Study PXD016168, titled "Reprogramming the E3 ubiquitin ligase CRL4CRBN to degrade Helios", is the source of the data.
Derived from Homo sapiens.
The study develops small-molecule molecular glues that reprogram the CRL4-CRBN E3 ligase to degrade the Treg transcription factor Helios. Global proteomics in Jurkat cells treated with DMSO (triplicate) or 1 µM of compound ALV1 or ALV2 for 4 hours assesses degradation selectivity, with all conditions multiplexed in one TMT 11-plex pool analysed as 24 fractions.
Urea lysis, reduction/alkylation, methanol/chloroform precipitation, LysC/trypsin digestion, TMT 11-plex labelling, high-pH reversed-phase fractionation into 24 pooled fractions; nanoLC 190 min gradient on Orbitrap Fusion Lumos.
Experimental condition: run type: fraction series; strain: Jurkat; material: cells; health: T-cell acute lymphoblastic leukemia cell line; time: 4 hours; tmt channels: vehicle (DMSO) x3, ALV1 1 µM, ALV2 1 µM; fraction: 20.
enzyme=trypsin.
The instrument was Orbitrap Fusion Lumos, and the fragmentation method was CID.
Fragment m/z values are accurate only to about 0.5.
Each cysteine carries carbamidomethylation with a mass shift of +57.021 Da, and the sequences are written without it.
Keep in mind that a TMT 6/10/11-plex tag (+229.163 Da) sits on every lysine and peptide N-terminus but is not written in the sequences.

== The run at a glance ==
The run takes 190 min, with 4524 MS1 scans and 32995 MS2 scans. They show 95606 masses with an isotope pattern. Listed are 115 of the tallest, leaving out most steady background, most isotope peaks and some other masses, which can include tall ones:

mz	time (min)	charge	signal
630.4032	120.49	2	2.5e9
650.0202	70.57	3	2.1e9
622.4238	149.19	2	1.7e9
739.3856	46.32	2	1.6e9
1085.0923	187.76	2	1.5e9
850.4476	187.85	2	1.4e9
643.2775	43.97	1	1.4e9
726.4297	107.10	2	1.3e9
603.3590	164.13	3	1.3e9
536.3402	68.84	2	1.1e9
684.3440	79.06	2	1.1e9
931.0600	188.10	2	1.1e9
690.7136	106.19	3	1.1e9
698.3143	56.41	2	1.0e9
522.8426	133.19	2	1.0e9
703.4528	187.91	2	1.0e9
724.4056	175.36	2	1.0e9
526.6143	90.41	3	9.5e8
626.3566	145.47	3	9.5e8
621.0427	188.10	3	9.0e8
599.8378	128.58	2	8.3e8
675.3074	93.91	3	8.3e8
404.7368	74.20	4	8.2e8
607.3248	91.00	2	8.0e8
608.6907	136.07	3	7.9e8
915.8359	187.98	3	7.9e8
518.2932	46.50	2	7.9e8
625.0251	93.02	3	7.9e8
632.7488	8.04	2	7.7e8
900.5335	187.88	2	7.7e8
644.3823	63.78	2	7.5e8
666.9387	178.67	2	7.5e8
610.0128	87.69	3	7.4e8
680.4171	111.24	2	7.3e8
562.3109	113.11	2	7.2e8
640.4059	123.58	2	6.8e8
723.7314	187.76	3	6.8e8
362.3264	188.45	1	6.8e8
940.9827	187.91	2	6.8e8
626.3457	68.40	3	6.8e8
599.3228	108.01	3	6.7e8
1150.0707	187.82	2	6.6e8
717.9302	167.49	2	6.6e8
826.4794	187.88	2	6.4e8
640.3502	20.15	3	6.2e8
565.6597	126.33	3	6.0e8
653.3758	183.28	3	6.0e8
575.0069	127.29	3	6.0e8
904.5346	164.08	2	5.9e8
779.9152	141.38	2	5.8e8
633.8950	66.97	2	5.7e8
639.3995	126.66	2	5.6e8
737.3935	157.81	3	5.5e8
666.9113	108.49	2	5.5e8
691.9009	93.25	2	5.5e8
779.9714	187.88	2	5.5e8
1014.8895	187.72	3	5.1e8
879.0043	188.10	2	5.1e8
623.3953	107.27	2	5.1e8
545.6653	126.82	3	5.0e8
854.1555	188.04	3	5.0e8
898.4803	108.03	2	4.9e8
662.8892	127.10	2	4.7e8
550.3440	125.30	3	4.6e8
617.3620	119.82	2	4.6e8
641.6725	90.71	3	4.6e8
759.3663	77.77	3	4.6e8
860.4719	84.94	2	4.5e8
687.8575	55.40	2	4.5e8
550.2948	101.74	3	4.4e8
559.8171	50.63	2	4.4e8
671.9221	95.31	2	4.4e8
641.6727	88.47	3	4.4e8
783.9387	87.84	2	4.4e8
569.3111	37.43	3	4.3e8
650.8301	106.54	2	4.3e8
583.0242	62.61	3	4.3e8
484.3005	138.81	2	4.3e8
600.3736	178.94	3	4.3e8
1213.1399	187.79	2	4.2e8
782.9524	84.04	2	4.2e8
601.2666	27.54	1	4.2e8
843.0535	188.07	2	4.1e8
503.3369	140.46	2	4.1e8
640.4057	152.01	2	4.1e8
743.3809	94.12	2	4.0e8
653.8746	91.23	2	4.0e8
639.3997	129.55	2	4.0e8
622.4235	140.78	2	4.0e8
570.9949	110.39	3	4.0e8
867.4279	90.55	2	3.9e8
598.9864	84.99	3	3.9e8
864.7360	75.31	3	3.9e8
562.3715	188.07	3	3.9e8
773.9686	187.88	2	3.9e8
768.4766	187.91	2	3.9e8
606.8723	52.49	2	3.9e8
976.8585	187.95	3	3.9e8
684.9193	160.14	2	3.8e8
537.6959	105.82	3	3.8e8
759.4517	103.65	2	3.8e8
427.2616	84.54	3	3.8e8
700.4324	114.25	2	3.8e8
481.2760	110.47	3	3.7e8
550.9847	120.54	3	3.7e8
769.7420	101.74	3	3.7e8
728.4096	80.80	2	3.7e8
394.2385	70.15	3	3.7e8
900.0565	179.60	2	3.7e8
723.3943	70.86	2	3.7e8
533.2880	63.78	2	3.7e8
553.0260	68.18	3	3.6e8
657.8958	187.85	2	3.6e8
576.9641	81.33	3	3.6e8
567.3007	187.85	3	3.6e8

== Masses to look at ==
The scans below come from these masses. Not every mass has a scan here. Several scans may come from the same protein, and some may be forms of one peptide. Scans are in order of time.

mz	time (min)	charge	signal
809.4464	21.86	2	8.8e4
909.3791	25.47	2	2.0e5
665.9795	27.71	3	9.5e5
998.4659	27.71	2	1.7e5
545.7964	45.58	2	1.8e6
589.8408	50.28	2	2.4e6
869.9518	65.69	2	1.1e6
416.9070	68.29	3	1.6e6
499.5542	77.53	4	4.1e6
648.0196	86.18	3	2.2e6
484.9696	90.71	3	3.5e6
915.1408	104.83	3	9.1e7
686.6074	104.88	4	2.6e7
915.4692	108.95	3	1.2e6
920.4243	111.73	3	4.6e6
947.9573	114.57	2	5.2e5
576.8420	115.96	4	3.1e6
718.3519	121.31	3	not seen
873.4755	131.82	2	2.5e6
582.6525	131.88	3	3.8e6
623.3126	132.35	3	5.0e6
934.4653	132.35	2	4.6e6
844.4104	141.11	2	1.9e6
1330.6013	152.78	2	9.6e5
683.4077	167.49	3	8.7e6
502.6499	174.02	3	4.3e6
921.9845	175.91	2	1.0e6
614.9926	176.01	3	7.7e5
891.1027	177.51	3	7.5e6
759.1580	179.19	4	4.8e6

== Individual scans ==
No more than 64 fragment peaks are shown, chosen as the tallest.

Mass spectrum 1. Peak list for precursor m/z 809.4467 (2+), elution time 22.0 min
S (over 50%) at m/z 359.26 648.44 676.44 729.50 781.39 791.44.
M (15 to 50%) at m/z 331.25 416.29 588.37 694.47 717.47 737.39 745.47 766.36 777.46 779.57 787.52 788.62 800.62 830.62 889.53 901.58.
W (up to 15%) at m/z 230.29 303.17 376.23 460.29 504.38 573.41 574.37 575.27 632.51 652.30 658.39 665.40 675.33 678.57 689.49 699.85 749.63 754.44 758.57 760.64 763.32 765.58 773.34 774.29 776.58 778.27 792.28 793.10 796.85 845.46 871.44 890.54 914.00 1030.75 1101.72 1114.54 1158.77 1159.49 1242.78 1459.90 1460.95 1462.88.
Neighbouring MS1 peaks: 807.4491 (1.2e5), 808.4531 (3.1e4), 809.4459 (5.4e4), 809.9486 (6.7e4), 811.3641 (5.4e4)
Best hit: TEGAEATPGAQK
How sure: firm, 99%
Protein: Gamma-interferon-inducible protein 16 (IFI16, Q16666)
Ion assignments: y5 = 729.50; y1-NH3 = 359.26; b7 = 889.53; prec-H2O(2+) = 800.62; b6 = 788.62; b5 = 717.47; y7 = 901.58; b1 = 331.25; b4 = 588.37; y6 = 830.62; y10 = 1158.77; b2 = 460.29; y8 = 1030.75; y2 = 504.38; b10 = 1114.54; a1 = 303.17; b7-H2O = 871.44; y1 = 376.23; b11 = 1242.78; a5 = 689.49; y9 = 1101.72; y4 = 632.51; b7 M+1 = 890.54

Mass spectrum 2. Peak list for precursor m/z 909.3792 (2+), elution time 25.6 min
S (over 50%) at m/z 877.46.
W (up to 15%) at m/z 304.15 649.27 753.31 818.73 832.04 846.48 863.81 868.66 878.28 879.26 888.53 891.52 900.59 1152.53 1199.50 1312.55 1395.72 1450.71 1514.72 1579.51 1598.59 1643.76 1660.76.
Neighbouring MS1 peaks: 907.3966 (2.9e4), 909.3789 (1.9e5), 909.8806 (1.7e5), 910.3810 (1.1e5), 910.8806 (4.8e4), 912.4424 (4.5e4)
Best hit: EM(ox)IGGCCVCSDER
How sure: good, 90%
Protein: Protein AF-10 (MLLT10, P55197)
Ion assignments: b11 = 1514.72; y2 = 304.15; prec-H2O(2+) = 900.59; y10 = 1199.50; b8 = 1152.53; b12 = 1643.76; y5-NH3 = 649.27

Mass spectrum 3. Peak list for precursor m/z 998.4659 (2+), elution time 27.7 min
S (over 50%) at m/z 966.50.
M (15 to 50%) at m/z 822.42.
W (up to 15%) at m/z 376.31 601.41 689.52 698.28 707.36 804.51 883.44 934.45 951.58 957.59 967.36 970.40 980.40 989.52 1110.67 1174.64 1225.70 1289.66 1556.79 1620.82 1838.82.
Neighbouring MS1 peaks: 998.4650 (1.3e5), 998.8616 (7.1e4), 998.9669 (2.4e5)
Best hit: SSSSEDGSM(ox)GSFSEK
How sure: good, 90%
Protein: ER membrane protein complex subunit 1 (EMC1, Q8N766)
Ion assignments: b8 = 966.50; b6 = 822.42; y9 = 1174.64; b8 M+1 = 967.36; prec-H2O(2+) = 989.52; y6 = 883.44; b5 = 707.36; b6-H2O = 804.51; y10 = 1289.66

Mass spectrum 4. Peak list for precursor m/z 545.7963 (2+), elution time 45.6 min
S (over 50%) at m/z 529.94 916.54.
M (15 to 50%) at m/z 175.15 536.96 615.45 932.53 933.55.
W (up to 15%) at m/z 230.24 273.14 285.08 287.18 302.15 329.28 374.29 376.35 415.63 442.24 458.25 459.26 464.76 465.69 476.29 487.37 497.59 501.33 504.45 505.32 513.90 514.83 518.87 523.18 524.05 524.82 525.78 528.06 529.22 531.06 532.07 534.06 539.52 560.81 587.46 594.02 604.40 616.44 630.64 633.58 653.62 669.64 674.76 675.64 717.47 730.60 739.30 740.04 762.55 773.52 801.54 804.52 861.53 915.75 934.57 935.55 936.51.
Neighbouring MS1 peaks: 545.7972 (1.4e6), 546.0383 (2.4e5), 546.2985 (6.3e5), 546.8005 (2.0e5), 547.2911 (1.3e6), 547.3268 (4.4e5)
Best hit: GSLQWDR
How sure: firm, 99%
Protein: 5'-nucleotidase domain-containing protein 2 (NT5DC2, Q9H857)
Ion assignments: b6 = 916.54; b4 = 615.45; prec-H2O(2+) = 536.96; y1 = 175.15; b5 = 801.54; y3-NH3 or a3 = 459.26; b3 = 487.37; y2-NH3 = 273.14; y6 = 804.52; b2 = 374.29; y5 = 717.47; y4 = 604.40; y3 = 476.29; a5 = 773.52; y3-H2O = 458.25; b1 = 287.18; b4 M+1 = 616.44

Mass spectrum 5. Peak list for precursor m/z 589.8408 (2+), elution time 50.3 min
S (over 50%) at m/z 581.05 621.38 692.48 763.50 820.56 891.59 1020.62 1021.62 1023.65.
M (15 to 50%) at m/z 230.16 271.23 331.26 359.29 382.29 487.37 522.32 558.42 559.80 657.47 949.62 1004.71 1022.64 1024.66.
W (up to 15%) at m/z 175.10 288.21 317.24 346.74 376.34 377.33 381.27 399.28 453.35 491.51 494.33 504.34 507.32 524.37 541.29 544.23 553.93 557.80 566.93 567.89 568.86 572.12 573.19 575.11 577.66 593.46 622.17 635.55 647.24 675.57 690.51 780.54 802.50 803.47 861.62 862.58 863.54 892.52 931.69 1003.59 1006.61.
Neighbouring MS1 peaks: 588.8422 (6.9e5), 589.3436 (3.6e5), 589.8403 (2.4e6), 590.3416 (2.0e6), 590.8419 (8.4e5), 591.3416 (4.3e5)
Best hit: EYVAAQLR
How sure: firm, 99%
Protein: Scaffold attachment factor B2 (SAFB2, Q14151)
Ion assignments: b6 = 891.59; y7 = 820.56; b4 = 692.48; prec-H2O(2+) = 581.05; b5 = 763.50; b3 = 621.38; b1 = 359.29; b7 = 1004.71; b2 = 522.32; y6 = 657.47; y5 = 558.42; a1 = 331.26; y2-NH3 = 271.23; y4 = 487.37; y1 = 175.10; b2-H2O = 504.34; a2 = 494.33; y7-NH3 = 803.47; y7-H2O = 802.50; y2 = 288.21; b6 M+1 = 892.52; a3 = 593.46; y3-NH3 = 399.28; y5-NH3 = 541.29

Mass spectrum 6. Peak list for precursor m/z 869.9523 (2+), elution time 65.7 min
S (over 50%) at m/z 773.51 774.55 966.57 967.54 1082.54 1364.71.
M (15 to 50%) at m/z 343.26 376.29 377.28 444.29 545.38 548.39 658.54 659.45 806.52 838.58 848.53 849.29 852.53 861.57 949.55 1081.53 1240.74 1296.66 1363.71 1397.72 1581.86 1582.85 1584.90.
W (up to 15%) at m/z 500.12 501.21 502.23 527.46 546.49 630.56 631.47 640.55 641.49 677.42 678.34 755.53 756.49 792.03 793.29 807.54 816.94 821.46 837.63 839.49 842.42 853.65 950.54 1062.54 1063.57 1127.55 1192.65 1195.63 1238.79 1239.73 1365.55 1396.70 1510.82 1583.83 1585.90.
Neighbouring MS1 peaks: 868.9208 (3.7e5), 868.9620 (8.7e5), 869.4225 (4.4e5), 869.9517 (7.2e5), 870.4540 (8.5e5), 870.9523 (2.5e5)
Best hit: LTTIN(deam)CEEGDK
How sure: firm, 99%
Protein: Gamma-interferon-inducible protein 16 (IFI16, Q16666)
Ion assignments: b5 = 773.51; y6 = 966.57; y1 = 376.29; y7 = 1081.53; y5 = 806.52; b4 = 658.54; b3 = 545.38; b10 = 1363.71; y3 = 548.39; b1 = 343.26; y6-NH3 = 949.55; b2 = 444.29; y1 M+1 = 377.28; b4-H2O = 640.55; y4 = 677.42; y6-NH3 M+1 = 950.54; b3 M+1 = 546.49; y7-H2O = 1063.57; y10 = 1396.70; a4 = 630.56; y5 M+1 = 807.54; b5-H2O = 755.53; b7 = 1062.54; b3-H2O = 527.46

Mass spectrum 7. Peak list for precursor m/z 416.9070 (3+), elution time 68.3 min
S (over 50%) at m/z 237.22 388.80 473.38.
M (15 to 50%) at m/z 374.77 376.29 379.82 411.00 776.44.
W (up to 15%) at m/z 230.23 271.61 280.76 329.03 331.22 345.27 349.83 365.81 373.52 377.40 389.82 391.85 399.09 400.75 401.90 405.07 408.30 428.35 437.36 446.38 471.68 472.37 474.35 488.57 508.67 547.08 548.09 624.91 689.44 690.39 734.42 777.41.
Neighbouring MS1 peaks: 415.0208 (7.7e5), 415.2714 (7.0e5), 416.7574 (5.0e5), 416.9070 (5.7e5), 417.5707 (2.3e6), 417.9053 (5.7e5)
Best hit: MAQESPK
How sure: good, 90%
Protein: Arfaptin-1 (ARFIP1, P53367)
Ion assignments: b5(2+) = 388.80; y2(2+) = 237.22; y2 = 473.38; prec-H2O(3+) = 411.00; b5-H2O(2+) = 379.82; b5 = 776.44; y1 = 376.29; y4 or b4 = 689.44; b6(2+) = 437.36; y3(2+) or b3(2+) = 280.76; y2 M+1 = 474.35; b5 M+1 = 777.41; b6-H2O(2+) = 428.35; y1 M+1 = 377.40

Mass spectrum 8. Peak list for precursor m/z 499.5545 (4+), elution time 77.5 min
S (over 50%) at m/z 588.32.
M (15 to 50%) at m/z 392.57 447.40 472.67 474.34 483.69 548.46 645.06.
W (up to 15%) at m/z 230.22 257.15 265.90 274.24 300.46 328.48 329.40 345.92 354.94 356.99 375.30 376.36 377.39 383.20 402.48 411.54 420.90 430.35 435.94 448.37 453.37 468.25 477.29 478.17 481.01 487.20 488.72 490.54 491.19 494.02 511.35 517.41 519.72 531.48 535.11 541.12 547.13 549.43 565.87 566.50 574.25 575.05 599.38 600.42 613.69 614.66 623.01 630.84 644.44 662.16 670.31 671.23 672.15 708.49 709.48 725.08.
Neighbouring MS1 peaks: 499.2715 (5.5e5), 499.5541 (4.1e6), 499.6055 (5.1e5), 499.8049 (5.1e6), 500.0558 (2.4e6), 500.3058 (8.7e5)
Best hit: VLGRPITAHLCTAK
How sure: firm, 99%
Protein: Nuclear prelamin A recognition factor (NARF, Q9UHQ1)
Ion assignments: b9(2+) = 588.32; y3 = 548.46; b11(3+) or b7(2+) = 483.69; b9(3+) = 392.57; y2 = 447.40; b8(2+) = 519.72; y10(2+) = 671.23; y1 = 376.36; y4 = 708.49; y2-NH3 or b10(3+) = 430.35; b4(2+) = 328.48; y3 M+1 = 549.43; b10(2+) = 644.44; y4 M+1 = 709.48; y2 M+1 = 448.37; y1 M+1 = 377.39

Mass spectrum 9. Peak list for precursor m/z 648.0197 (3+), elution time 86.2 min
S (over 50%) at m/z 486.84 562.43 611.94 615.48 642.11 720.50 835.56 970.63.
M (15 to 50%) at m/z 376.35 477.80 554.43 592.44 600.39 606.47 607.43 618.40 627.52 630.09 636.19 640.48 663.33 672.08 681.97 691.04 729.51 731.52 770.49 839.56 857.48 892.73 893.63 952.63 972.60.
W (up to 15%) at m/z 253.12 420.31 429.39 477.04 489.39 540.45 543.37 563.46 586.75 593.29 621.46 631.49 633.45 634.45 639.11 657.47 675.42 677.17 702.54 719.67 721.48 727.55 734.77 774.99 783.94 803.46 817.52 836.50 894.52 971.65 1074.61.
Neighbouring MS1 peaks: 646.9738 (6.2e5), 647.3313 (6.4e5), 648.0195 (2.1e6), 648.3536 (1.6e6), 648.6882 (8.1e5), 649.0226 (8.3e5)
Best hit: SGPEGLSIHDGTWK
How sure: firm, 99%
Protein: Saccharopine dehydrogenase-like oxidoreductase (SCCPDH, Q8NBX0)
Ion assignments: b10(2+) = 611.94; y5 = 835.56; y4 = 720.50; y6(2+) = 486.84; b8 = 970.63; y2 = 562.43; prec-H2O(3+) = 642.11; b9(2+) = 554.43; b12(2+) = 691.04; y1 = 376.35; b7 = 857.48; b12-H2O(2+) = 681.97; y6 = 972.60; b4 = 600.39; b7-H2O = 839.56; b8-H2O = 952.63; y10(2+) = 672.08; b6 = 770.49; b11(2+) = 640.48; b5 = 657.47; b11-H2O(2+) = 631.49; b13(2+) = 783.94; y5 M+1 = 836.50; y7(2+) = 543.37; y2 M+1 = 563.46; b7-H2O(2+) = 420.31; b13-H2O(2+) = 774.99; y5-H2O = 817.52; b8 M+1 = 971.65; y4 M+1 = 721.48; b7(2+) or y9(3+) = 429.39

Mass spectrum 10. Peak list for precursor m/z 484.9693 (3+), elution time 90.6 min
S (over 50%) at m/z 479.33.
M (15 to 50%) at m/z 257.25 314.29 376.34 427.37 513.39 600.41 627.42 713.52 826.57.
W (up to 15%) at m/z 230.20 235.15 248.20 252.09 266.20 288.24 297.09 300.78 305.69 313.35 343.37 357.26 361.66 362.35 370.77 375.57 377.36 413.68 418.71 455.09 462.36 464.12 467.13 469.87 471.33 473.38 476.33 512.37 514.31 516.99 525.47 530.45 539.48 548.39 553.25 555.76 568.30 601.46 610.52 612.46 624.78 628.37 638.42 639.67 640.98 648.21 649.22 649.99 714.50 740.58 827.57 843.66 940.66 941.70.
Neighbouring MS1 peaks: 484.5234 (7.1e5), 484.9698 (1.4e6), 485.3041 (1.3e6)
Best hit: LQELINHK
How sure: firm, 99%
Protein: Centrosomal protein of 70 kDa (CEP70, Q8NHQ1)
Ion assignments: prec-H2O(3+) = 479.33; b3 = 600.41; y1 = 376.34; b4 = 713.52; y3 = 627.42; y2 = 513.39; y3(2+) = 314.29; y5(2+) = 427.37; b5 = 826.57; y2(2+) = 257.25; b7(2+) = 539.48; b6 = 940.66; y4(2+) = 370.77; b4 M+1 = 714.50; b2 = 471.33; b4(2+) = 357.26; y4 = 740.58; y3 M+1 = 628.37; b5 M+1 = 827.57; b3 M+1 = 601.46; y1 M+1 = 377.36; b6 M+1 = 941.70; y2 M+1 = 514.31

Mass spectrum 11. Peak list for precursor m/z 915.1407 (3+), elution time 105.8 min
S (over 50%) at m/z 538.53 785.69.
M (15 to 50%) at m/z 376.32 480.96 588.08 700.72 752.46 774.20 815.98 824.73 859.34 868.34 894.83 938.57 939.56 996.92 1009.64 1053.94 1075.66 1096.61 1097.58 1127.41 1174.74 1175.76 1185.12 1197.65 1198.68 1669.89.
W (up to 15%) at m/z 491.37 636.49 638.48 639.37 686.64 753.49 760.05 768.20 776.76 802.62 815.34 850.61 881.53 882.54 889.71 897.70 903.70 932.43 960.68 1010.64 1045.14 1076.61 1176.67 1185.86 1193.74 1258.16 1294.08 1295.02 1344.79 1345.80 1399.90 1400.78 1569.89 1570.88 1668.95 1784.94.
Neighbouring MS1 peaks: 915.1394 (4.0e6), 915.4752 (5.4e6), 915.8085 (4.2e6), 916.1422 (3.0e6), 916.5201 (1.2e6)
Best hit: EKEDDVPQFTSAGENFDK
How sure: firm, 98%
Protein: Cytosol aminopeptidase (LAP3, P28838)
Ion assignments: b5(2+) = 538.53; y12(2+) = 785.69; b6 = 1174.74; y6 = 938.57; b8(2+) = 700.72; b6 M+1 = 1175.76; b9(2+) = 774.20; b12-H2O(2+) = 894.83; b6(2+) = 588.08; b10(2+) = 824.73; b4(2+) = 480.96; b14(2+) = 996.92; y6 M+1 = 939.56; y4 = 752.46; b5 = 1075.66; b11(2+) = 868.34; y8 = 1096.61; y1 = 376.32; y7 = 1009.64; y9 = 1197.65; b16(2+) = 1127.41; b15(2+) = 1053.94; y9 M+1 = 1198.68; b12(2+) = 903.70; y12 M+1 = 1570.88; b5 M+1 = 1076.61; y10 M+1 = 1345.80; y10 = 1344.79; y3 = 638.48; y12 = 1569.89; b13(2+) = 932.43; y4 M+1 = 753.49; y13 = 1668.95; b7(2+) = 636.49; y2 = 491.37; y5 = 881.53; y7 M+1 = 1010.64; b4 = 960.68; y3 M+1 = 639.37; b8 M+1 = 1400.78; b8 = 1399.90; y5 M+1 = 882.54

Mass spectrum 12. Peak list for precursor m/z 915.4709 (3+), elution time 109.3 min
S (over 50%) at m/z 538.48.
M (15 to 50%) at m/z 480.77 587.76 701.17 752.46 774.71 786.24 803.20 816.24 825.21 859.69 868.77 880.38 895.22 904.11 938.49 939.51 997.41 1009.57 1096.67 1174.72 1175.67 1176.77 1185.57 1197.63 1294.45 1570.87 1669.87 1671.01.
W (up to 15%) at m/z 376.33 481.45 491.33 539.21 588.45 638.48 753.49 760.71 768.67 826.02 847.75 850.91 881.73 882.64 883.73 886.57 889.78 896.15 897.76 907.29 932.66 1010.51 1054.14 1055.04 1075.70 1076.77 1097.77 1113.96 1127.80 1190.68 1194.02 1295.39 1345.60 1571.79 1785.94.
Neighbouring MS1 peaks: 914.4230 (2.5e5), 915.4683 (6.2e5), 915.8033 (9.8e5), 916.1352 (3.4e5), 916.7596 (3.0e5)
Relative to scan 11, this peptide measures about 0.99 Da heavier. Recurring here: scan 11's y1, y2, y3, y4, y6, y7, y8 and y9.
Best hit: EKEDDVPQ(deam)FTSAGENFDK
How sure: good, 95%
Protein: Cytosol aminopeptidase (LAP3, P28838)
Ion assignments: b5(2+) = 538.48; b12-H2O(2+) = 895.22; y6 = 938.49; y12(2+) = 786.24; b10(2+) = 825.21; b9(2+) = 774.71; b11(2+) = 868.77; b11-H2O(2+) = 859.69; b6 = 1174.72; y8 = 1096.67; b8(2+) = 701.17; b12(2+) = 904.11; b14(2+) = 997.41; y7 = 1009.57; b4(2+) = 480.77; b6 M+1 = 1175.67; y9 = 1197.63; y4 = 752.46; y13 = 1669.87; y6 M+1 = 939.51; y12 = 1570.87; b15(2+) = 1054.14; y1 = 376.33; b13(2+) = 932.66; y2 = 491.33; y8 M+1 = 1097.77; y7 M+1 = 1010.51; b5 = 1075.70; y4 M+1 = 753.49; y3 = 638.48; y12 M+1 = 1571.79; b16(2+) = 1127.80; y17(2+) = 1194.02

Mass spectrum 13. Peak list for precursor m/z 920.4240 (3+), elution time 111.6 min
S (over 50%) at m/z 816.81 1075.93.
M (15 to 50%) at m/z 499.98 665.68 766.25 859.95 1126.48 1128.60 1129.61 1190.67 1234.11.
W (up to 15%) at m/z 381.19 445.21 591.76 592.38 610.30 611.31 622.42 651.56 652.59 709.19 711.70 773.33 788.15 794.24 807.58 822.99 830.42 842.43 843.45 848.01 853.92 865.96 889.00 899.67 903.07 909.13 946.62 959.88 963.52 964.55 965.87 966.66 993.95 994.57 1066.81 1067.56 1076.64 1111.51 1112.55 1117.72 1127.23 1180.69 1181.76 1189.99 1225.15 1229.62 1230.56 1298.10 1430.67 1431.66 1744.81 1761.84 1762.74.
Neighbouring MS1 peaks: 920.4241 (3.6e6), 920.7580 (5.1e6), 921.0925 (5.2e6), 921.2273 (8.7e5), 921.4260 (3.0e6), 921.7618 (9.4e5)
Best hit: GGYDGYRPSFSNTPNSGYTQSQF
How sure: firm, 99%
Protein: Caprin-1 (CAPRIN1, Q14444)
Ion assignments: b13(2+) = 816.81; b18(2+) = 1075.93; b12(2+) = 766.25; b7(2+) = 499.98; b10(2+) = 665.68; y10 = 1128.60; y10 M+1 = 1129.61; b19(2+) = 1126.48; b16(2+) = 965.87; b11(2+) = 709.19; y5 = 610.30; b20(2+) = 1189.99; b6 = 842.43; y3 = 381.19; y11 = 1229.62; b4 = 622.42; y13 = 1430.67; b17(2+) = 993.95; y5 M+1 = 611.31; y7 = 830.42; y10-NH3 = 1111.51; y16 = 1761.84; y6 = 773.33; y20(2+) = 1127.23; b9(2+) = 591.76; y10-NH3 M+1 = 1112.55; b6 M+1 = 843.45

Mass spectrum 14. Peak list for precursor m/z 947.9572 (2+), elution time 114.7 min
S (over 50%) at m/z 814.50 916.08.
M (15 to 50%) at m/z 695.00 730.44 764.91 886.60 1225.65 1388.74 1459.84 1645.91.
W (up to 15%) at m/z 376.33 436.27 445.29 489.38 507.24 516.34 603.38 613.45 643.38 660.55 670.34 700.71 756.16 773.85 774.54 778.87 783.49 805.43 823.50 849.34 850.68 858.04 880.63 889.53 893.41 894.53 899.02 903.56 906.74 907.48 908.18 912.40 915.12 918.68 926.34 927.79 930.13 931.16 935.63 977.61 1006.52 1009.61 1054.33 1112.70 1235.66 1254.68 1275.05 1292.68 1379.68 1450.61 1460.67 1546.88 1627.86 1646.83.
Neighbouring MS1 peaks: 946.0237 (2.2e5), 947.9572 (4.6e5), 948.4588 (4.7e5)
Best hit: SQASGPEPELYASVCA
How sure: firm, 99%
Protein: Signaling threshold-regulating transmembrane adapter 1 (SIT1, Q9Y3P8)
Ion assignments: b14 = 1645.91; b7 = 886.60; b10 = 1225.65; b12 = 1459.84; b11 = 1388.74; y9 = 1009.61; b9 = 1112.70; b13 = 1546.88; b4 = 603.38; y12 = 1292.68; b3 = 516.34; y6 = 670.34; y13 = 1379.68; y5 = 507.24; y4 = 436.27; y8 = 912.40; b5 = 660.55; y8-H2O = 894.53; y11 = 1235.66; b12 M+1 = 1460.67; y7 = 783.49; b14-H2O = 1627.86; b2 = 445.29; b14 M+1 = 1646.83; b5-NH3 = 643.38; y5-H2O = 489.38

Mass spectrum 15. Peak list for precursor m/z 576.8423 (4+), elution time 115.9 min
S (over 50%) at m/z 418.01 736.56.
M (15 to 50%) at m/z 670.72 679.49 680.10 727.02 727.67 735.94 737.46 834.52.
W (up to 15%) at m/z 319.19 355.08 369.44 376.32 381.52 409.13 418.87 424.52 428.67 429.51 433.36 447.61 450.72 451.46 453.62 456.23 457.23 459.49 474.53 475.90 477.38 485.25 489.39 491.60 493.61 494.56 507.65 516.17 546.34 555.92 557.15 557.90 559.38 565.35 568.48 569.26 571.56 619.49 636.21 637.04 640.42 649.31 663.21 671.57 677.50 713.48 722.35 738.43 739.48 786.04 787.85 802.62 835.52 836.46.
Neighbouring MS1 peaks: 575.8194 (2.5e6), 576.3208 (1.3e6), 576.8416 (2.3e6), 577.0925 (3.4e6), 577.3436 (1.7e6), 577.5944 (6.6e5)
Best hit: KLEALQESLPPALHGSR
How sure: firm, 99%
Protein: Nuclear prelamin A recognition factor (NARF, Q9UHQ1)
Ion assignments: y8(2+) = 418.01; y8 = 834.52; b9(2+) = 735.94; b8(2+) = 679.49; b9-H2O(2+) = 727.02; y8 M+1 = 835.52; b7(2+) = 636.21; b5(2+) = 507.65; y4 = 456.23; y6 = 640.42

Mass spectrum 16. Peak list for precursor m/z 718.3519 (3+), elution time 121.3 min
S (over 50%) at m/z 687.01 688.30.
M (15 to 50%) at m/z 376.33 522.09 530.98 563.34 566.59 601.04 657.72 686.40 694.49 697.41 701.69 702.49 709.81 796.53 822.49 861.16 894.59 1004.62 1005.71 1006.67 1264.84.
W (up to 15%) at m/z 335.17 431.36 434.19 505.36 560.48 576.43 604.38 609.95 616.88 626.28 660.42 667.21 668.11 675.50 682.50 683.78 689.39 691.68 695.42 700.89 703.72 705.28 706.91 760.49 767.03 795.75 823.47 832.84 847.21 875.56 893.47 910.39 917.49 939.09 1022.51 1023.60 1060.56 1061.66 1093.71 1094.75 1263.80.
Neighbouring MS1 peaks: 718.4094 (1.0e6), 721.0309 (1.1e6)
Best hit: TEQEETIASLQMEVCR
How sure: good, 95%
Protein: Centrosomal protein of 70 kDa (CEP70, Q8NHQ1)
Ion assignments: b10-H2O(2+) = 657.72; b9-H2O(2+) = 601.04; y6 = 822.49; b8(2+) = 566.59; y4 = 563.34; y5 = 694.49; y3 = 434.19; b9(2+) = 609.95; b14(2+) = 910.39; y7-H2O = 917.49; y9 = 1093.71; b7 = 1060.56; y8 = 1022.51; a3 = 560.48; y9 M+1 = 1094.75; y2 = 335.17

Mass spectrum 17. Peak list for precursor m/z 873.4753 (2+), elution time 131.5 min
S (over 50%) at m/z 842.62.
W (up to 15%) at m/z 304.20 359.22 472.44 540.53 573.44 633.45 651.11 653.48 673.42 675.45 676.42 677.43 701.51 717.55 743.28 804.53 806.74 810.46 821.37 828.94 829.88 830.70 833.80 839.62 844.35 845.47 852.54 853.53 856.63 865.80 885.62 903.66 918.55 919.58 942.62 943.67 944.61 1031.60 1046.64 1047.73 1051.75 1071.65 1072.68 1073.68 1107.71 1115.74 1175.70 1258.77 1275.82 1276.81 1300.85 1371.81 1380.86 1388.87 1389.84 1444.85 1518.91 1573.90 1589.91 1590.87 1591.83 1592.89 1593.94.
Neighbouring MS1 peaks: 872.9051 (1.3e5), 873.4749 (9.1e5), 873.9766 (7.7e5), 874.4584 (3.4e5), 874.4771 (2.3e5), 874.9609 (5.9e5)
Best hit: EITQQLENICLR
How sure: good, 90%
Protein: Importin-8 (IPO8, O15397)
Ion assignments: b1 = 359.22; y6 = 804.53

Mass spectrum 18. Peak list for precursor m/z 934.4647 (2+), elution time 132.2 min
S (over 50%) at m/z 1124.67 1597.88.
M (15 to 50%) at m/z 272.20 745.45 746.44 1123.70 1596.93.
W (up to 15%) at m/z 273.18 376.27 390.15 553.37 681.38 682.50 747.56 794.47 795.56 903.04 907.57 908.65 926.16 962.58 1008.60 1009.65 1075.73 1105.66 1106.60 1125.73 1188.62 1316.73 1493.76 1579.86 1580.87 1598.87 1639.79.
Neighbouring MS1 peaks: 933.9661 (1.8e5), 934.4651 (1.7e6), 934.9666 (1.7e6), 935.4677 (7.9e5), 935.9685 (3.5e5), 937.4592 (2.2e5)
Best hit: CYQILTDPNFDPR
How sure: firm, 99%
Protein: Importin-8 (IPO8, O15397)
Ion assignments: b7 = 1123.70; y6 = 745.45; b11 = 1596.93; y2 = 272.20; b4 = 794.47; b5 = 907.57; b4 M+1 = 795.56; b3 = 681.38; b6 = 1008.60; b2 = 553.37; b7-H2O = 1105.66; b9-H2O = 1316.73

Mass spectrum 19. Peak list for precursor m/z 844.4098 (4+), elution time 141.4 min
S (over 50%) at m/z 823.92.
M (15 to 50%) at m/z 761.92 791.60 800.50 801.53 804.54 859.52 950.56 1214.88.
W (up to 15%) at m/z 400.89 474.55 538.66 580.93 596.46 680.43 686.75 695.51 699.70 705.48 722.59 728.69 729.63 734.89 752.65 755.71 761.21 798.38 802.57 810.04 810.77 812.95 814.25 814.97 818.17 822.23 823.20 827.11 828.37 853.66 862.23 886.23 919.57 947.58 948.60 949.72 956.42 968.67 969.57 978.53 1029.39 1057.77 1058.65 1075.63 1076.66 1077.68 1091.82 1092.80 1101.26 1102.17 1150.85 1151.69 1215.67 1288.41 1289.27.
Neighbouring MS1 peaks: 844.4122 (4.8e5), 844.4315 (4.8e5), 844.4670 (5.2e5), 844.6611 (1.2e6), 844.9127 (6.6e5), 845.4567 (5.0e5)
Best hit: no peptide assigned

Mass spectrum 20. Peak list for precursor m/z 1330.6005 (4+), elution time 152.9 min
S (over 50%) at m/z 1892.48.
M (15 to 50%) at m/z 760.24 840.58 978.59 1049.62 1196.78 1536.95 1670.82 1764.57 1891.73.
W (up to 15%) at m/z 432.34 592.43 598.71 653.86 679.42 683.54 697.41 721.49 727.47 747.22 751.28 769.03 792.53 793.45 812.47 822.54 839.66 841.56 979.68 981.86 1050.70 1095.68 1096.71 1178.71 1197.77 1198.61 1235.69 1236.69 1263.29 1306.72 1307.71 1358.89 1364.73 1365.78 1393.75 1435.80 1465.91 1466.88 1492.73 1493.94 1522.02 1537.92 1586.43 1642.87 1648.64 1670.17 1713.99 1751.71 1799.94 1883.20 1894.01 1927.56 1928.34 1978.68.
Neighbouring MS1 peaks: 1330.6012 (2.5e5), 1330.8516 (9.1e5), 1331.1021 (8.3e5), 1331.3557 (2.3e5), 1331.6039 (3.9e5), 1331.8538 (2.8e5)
Best hit: no peptide assigned

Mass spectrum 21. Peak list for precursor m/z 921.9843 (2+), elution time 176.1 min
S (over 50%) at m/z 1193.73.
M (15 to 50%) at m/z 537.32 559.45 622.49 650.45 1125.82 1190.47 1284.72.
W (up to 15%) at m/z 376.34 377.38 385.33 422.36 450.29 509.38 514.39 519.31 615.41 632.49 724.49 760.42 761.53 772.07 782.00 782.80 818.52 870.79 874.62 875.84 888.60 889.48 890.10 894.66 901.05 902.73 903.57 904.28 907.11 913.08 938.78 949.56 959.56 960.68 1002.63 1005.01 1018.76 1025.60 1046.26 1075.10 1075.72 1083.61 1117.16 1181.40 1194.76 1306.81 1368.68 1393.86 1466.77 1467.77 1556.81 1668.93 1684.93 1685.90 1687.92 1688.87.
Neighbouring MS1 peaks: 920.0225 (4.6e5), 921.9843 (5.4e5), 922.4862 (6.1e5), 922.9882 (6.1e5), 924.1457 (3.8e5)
Best hit: GYSIPFMGSDVSVVR
How sure: firm, 99%
Protein: Saccharopine dehydrogenase-like oxidoreductase (SCCPDH, Q8NBX0)
Ion assignments: y11 = 1193.73; b4 = 650.45; b10 = 1284.72; y5 = 559.45; b3 = 537.32; a4 = 622.49; b6 = 894.66; y13 = 1393.86; b4-H2O = 632.49; b2 = 450.29; y8 = 818.52; y11 M+1 = 1194.76; b7 = 1025.60; b14 = 1668.93; y12 = 1306.81; a3 = 509.38; y7 = 761.53; a2 = 422.36; b3-H2O = 519.31; y14 = 1556.81; prec-H2O(2+) = 913.08; y9 = 949.56

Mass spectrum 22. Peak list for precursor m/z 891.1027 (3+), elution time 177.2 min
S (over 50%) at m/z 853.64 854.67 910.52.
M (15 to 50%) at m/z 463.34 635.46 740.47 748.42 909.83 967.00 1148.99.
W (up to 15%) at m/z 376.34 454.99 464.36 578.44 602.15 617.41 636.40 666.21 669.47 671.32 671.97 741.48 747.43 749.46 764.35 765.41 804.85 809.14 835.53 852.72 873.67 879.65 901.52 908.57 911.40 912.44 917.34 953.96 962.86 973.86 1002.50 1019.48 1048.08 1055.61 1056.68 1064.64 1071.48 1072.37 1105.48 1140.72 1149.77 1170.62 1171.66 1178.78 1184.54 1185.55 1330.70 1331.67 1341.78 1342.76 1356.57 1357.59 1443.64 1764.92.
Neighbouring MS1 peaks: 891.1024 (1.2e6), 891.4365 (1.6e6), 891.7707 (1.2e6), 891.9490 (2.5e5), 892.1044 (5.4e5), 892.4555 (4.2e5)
Best hit: GPDGLALPNNYCDFCLGDSK
How sure: firm, 99%
Protein: Zinc finger protein ubi-d4 (DPF2, Q92785)
Ion assignments: b7 = 853.64; b7 M+1 = 854.67; y4 = 635.46; b19(2+) = 1148.99; y13(2+) = 909.83; b6 = 740.47; y5 = 748.42; y2 = 463.34; y6 = 908.57; y4 M+1 = 636.40; y3 = 578.44; y1 = 376.34; b6 M+1 = 741.48; b11(2+) = 671.32; y5 M+1 = 749.46; b5 = 669.47; y4-H2O = 617.41; y9 = 1330.70; y9 M+1 = 1331.67; b11 = 1341.78; b10 = 1178.78; b14-H2O(2+) = 873.67; y8 = 1170.62; y7 = 1055.61; y8 M+1 = 1171.66; y10(2+) = 747.43; y2 M+1 = 464.36; y6(2+) = 454.99; b9 = 1064.64; b13(2+) = 809.14; b7-H2O = 835.53

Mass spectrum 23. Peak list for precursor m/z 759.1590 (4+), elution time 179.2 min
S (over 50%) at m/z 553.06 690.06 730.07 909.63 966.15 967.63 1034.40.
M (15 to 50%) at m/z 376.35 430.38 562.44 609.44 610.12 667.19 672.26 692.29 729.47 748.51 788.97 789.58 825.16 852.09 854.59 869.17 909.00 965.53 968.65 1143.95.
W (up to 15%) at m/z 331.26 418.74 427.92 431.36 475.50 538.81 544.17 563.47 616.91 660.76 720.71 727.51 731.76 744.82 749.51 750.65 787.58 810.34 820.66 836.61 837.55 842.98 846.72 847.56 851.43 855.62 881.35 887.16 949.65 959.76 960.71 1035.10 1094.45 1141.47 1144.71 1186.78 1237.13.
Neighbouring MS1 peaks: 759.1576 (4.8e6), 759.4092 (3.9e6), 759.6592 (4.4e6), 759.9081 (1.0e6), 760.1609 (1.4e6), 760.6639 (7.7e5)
Best hit: TVPPETLHIDEDDRPELVWWK
How sure: firm, 99%
Protein: Importin-8 (IPO8, O15397)
Ion assignments: y14(3+) = 690.06; b8(2+) = 553.06; b7 = 967.63; y14(2+) = 1034.40; y12(2+) = 909.00; y9(2+) = 729.47; y13(2+) = 965.53; b2 = 430.38; y2 = 562.44; b7 M+1 = 968.65; y3 = 748.51; b12(2+) = 788.97; y19(3+) = 869.17; b18(2+) = 1143.95; b19(3+) = 825.16; b6 = 854.59; b9(2+) = 609.44; b10(2+) = 667.19; y1 = 376.35; b16(3+) = 692.29; y15(3+) = 727.51; y11(2+) = 851.43; b13(2+) = 846.72; y5 = 960.71; b6-H2O or y18(3+) = 836.61; b19(2+) = 1237.13; b6 M+1 = 855.62; b11(2+) = 731.76; y2 M+1 = 563.47; b14(3+) = 616.91; b20(3+) = 887.16; y3 M+1 = 749.51; b7-H2O = 949.65; b1 = 331.26; b2 M+1 = 431.36; y7 = 1186.78

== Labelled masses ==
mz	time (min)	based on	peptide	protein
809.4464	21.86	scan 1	TEGAEATPGAQK	IFI16
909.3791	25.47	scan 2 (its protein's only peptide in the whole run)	EM(ox)IGGCCVCSDER	MLLT10 (rests on one peptide)
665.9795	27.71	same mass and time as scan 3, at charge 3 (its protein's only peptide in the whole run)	SSSSEDGSM(ox)GSFSEK	EMC1 (rests on one peptide)
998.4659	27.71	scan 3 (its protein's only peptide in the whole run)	SSSSEDGSM(ox)GSFSEK	EMC1 (rests on one peptide)
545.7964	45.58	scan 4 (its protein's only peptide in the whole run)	GSLQWDR	NT5DC2 (rests on one peptide)
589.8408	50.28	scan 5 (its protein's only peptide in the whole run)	EYVAAQLR	SAFB2 (rests on one peptide)
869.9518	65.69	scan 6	LTTIN(deam)CEEGDK	IFI16
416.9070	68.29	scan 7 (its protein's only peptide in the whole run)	MAQESPK	ARFIP1 (rests on one peptide)
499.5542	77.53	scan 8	VLGRPITAHLCTAK	NARF
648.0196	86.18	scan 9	SGPEGLSIHDGTWK	SCCPDH
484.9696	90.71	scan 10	LQELINHK	CEP70
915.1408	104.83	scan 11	EKEDDVPQFTSAGENFDK	LAP3
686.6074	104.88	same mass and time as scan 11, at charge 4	EKEDDVPQFTSAGENFDK	LAP3
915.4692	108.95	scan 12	EKEDDVPQ(deam)FTSAGENFDK	LAP3
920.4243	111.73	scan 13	GGYDGYRPSFSNTPNSGYTQSQF	CAPRIN1
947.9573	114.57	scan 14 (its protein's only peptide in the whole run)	SQASGPEPELYASVCA	SIT1 (rests on one peptide)
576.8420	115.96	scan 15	KLEALQESLPPALHGSR	NARF
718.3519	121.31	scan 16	TEQEETIASLQMEVCR	CEP70
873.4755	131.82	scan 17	EITQQLENICLR	IPO8
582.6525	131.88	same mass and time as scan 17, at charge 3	EITQQLENICLR	IPO8
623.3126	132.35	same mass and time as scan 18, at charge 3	CYQILTDPNFDPR	IPO8
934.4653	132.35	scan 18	CYQILTDPNFDPR	IPO8
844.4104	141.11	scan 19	unknown	-
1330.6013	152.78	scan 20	unknown	-
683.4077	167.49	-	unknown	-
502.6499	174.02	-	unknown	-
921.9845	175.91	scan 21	GYSIPFMGSDVSVVR	SCCPDH
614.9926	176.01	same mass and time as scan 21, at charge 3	GYSIPFMGSDVSVVR	SCCPDH
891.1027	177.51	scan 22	GPDGLALPNNYCDFCLGDSK	DPF2
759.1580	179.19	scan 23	TVPPETLHIDEDDRPELVWWK	IPO8

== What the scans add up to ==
- Scans 1 and 6: 2 peptides of Gamma-interferon-inducible protein 16 (IFI16, Q16666). These scans cover residues 117-128 and 722-732 of its 785 residues.
- Scans 8 and 15: 2 peptides of Nuclear prelamin A recognition factor (NARF, Q9UHQ1). These scans cover residues 182-195 and 232-248 of its 456 residues.
- Scans 9 and 21: 2 peptides of Saccharopine dehydrogenase-like oxidoreductase (SCCPDH, Q8NBX0). These scans cover residues 185-198 and 243-257 of its 429 residues.
- Scans 10 and 16: 2 peptides of Centrosomal protein of 70 kDa (CEP70, Q8NHQ1). These scans cover residues 166-181 and 316-323 of its 597 residues.
- Scans 17, 18 and 23: 3 peptides of Importin-8 (IPO8, O15397). These scans cover residues 240-260, 416-428 and 627-638 of its 1037 residues.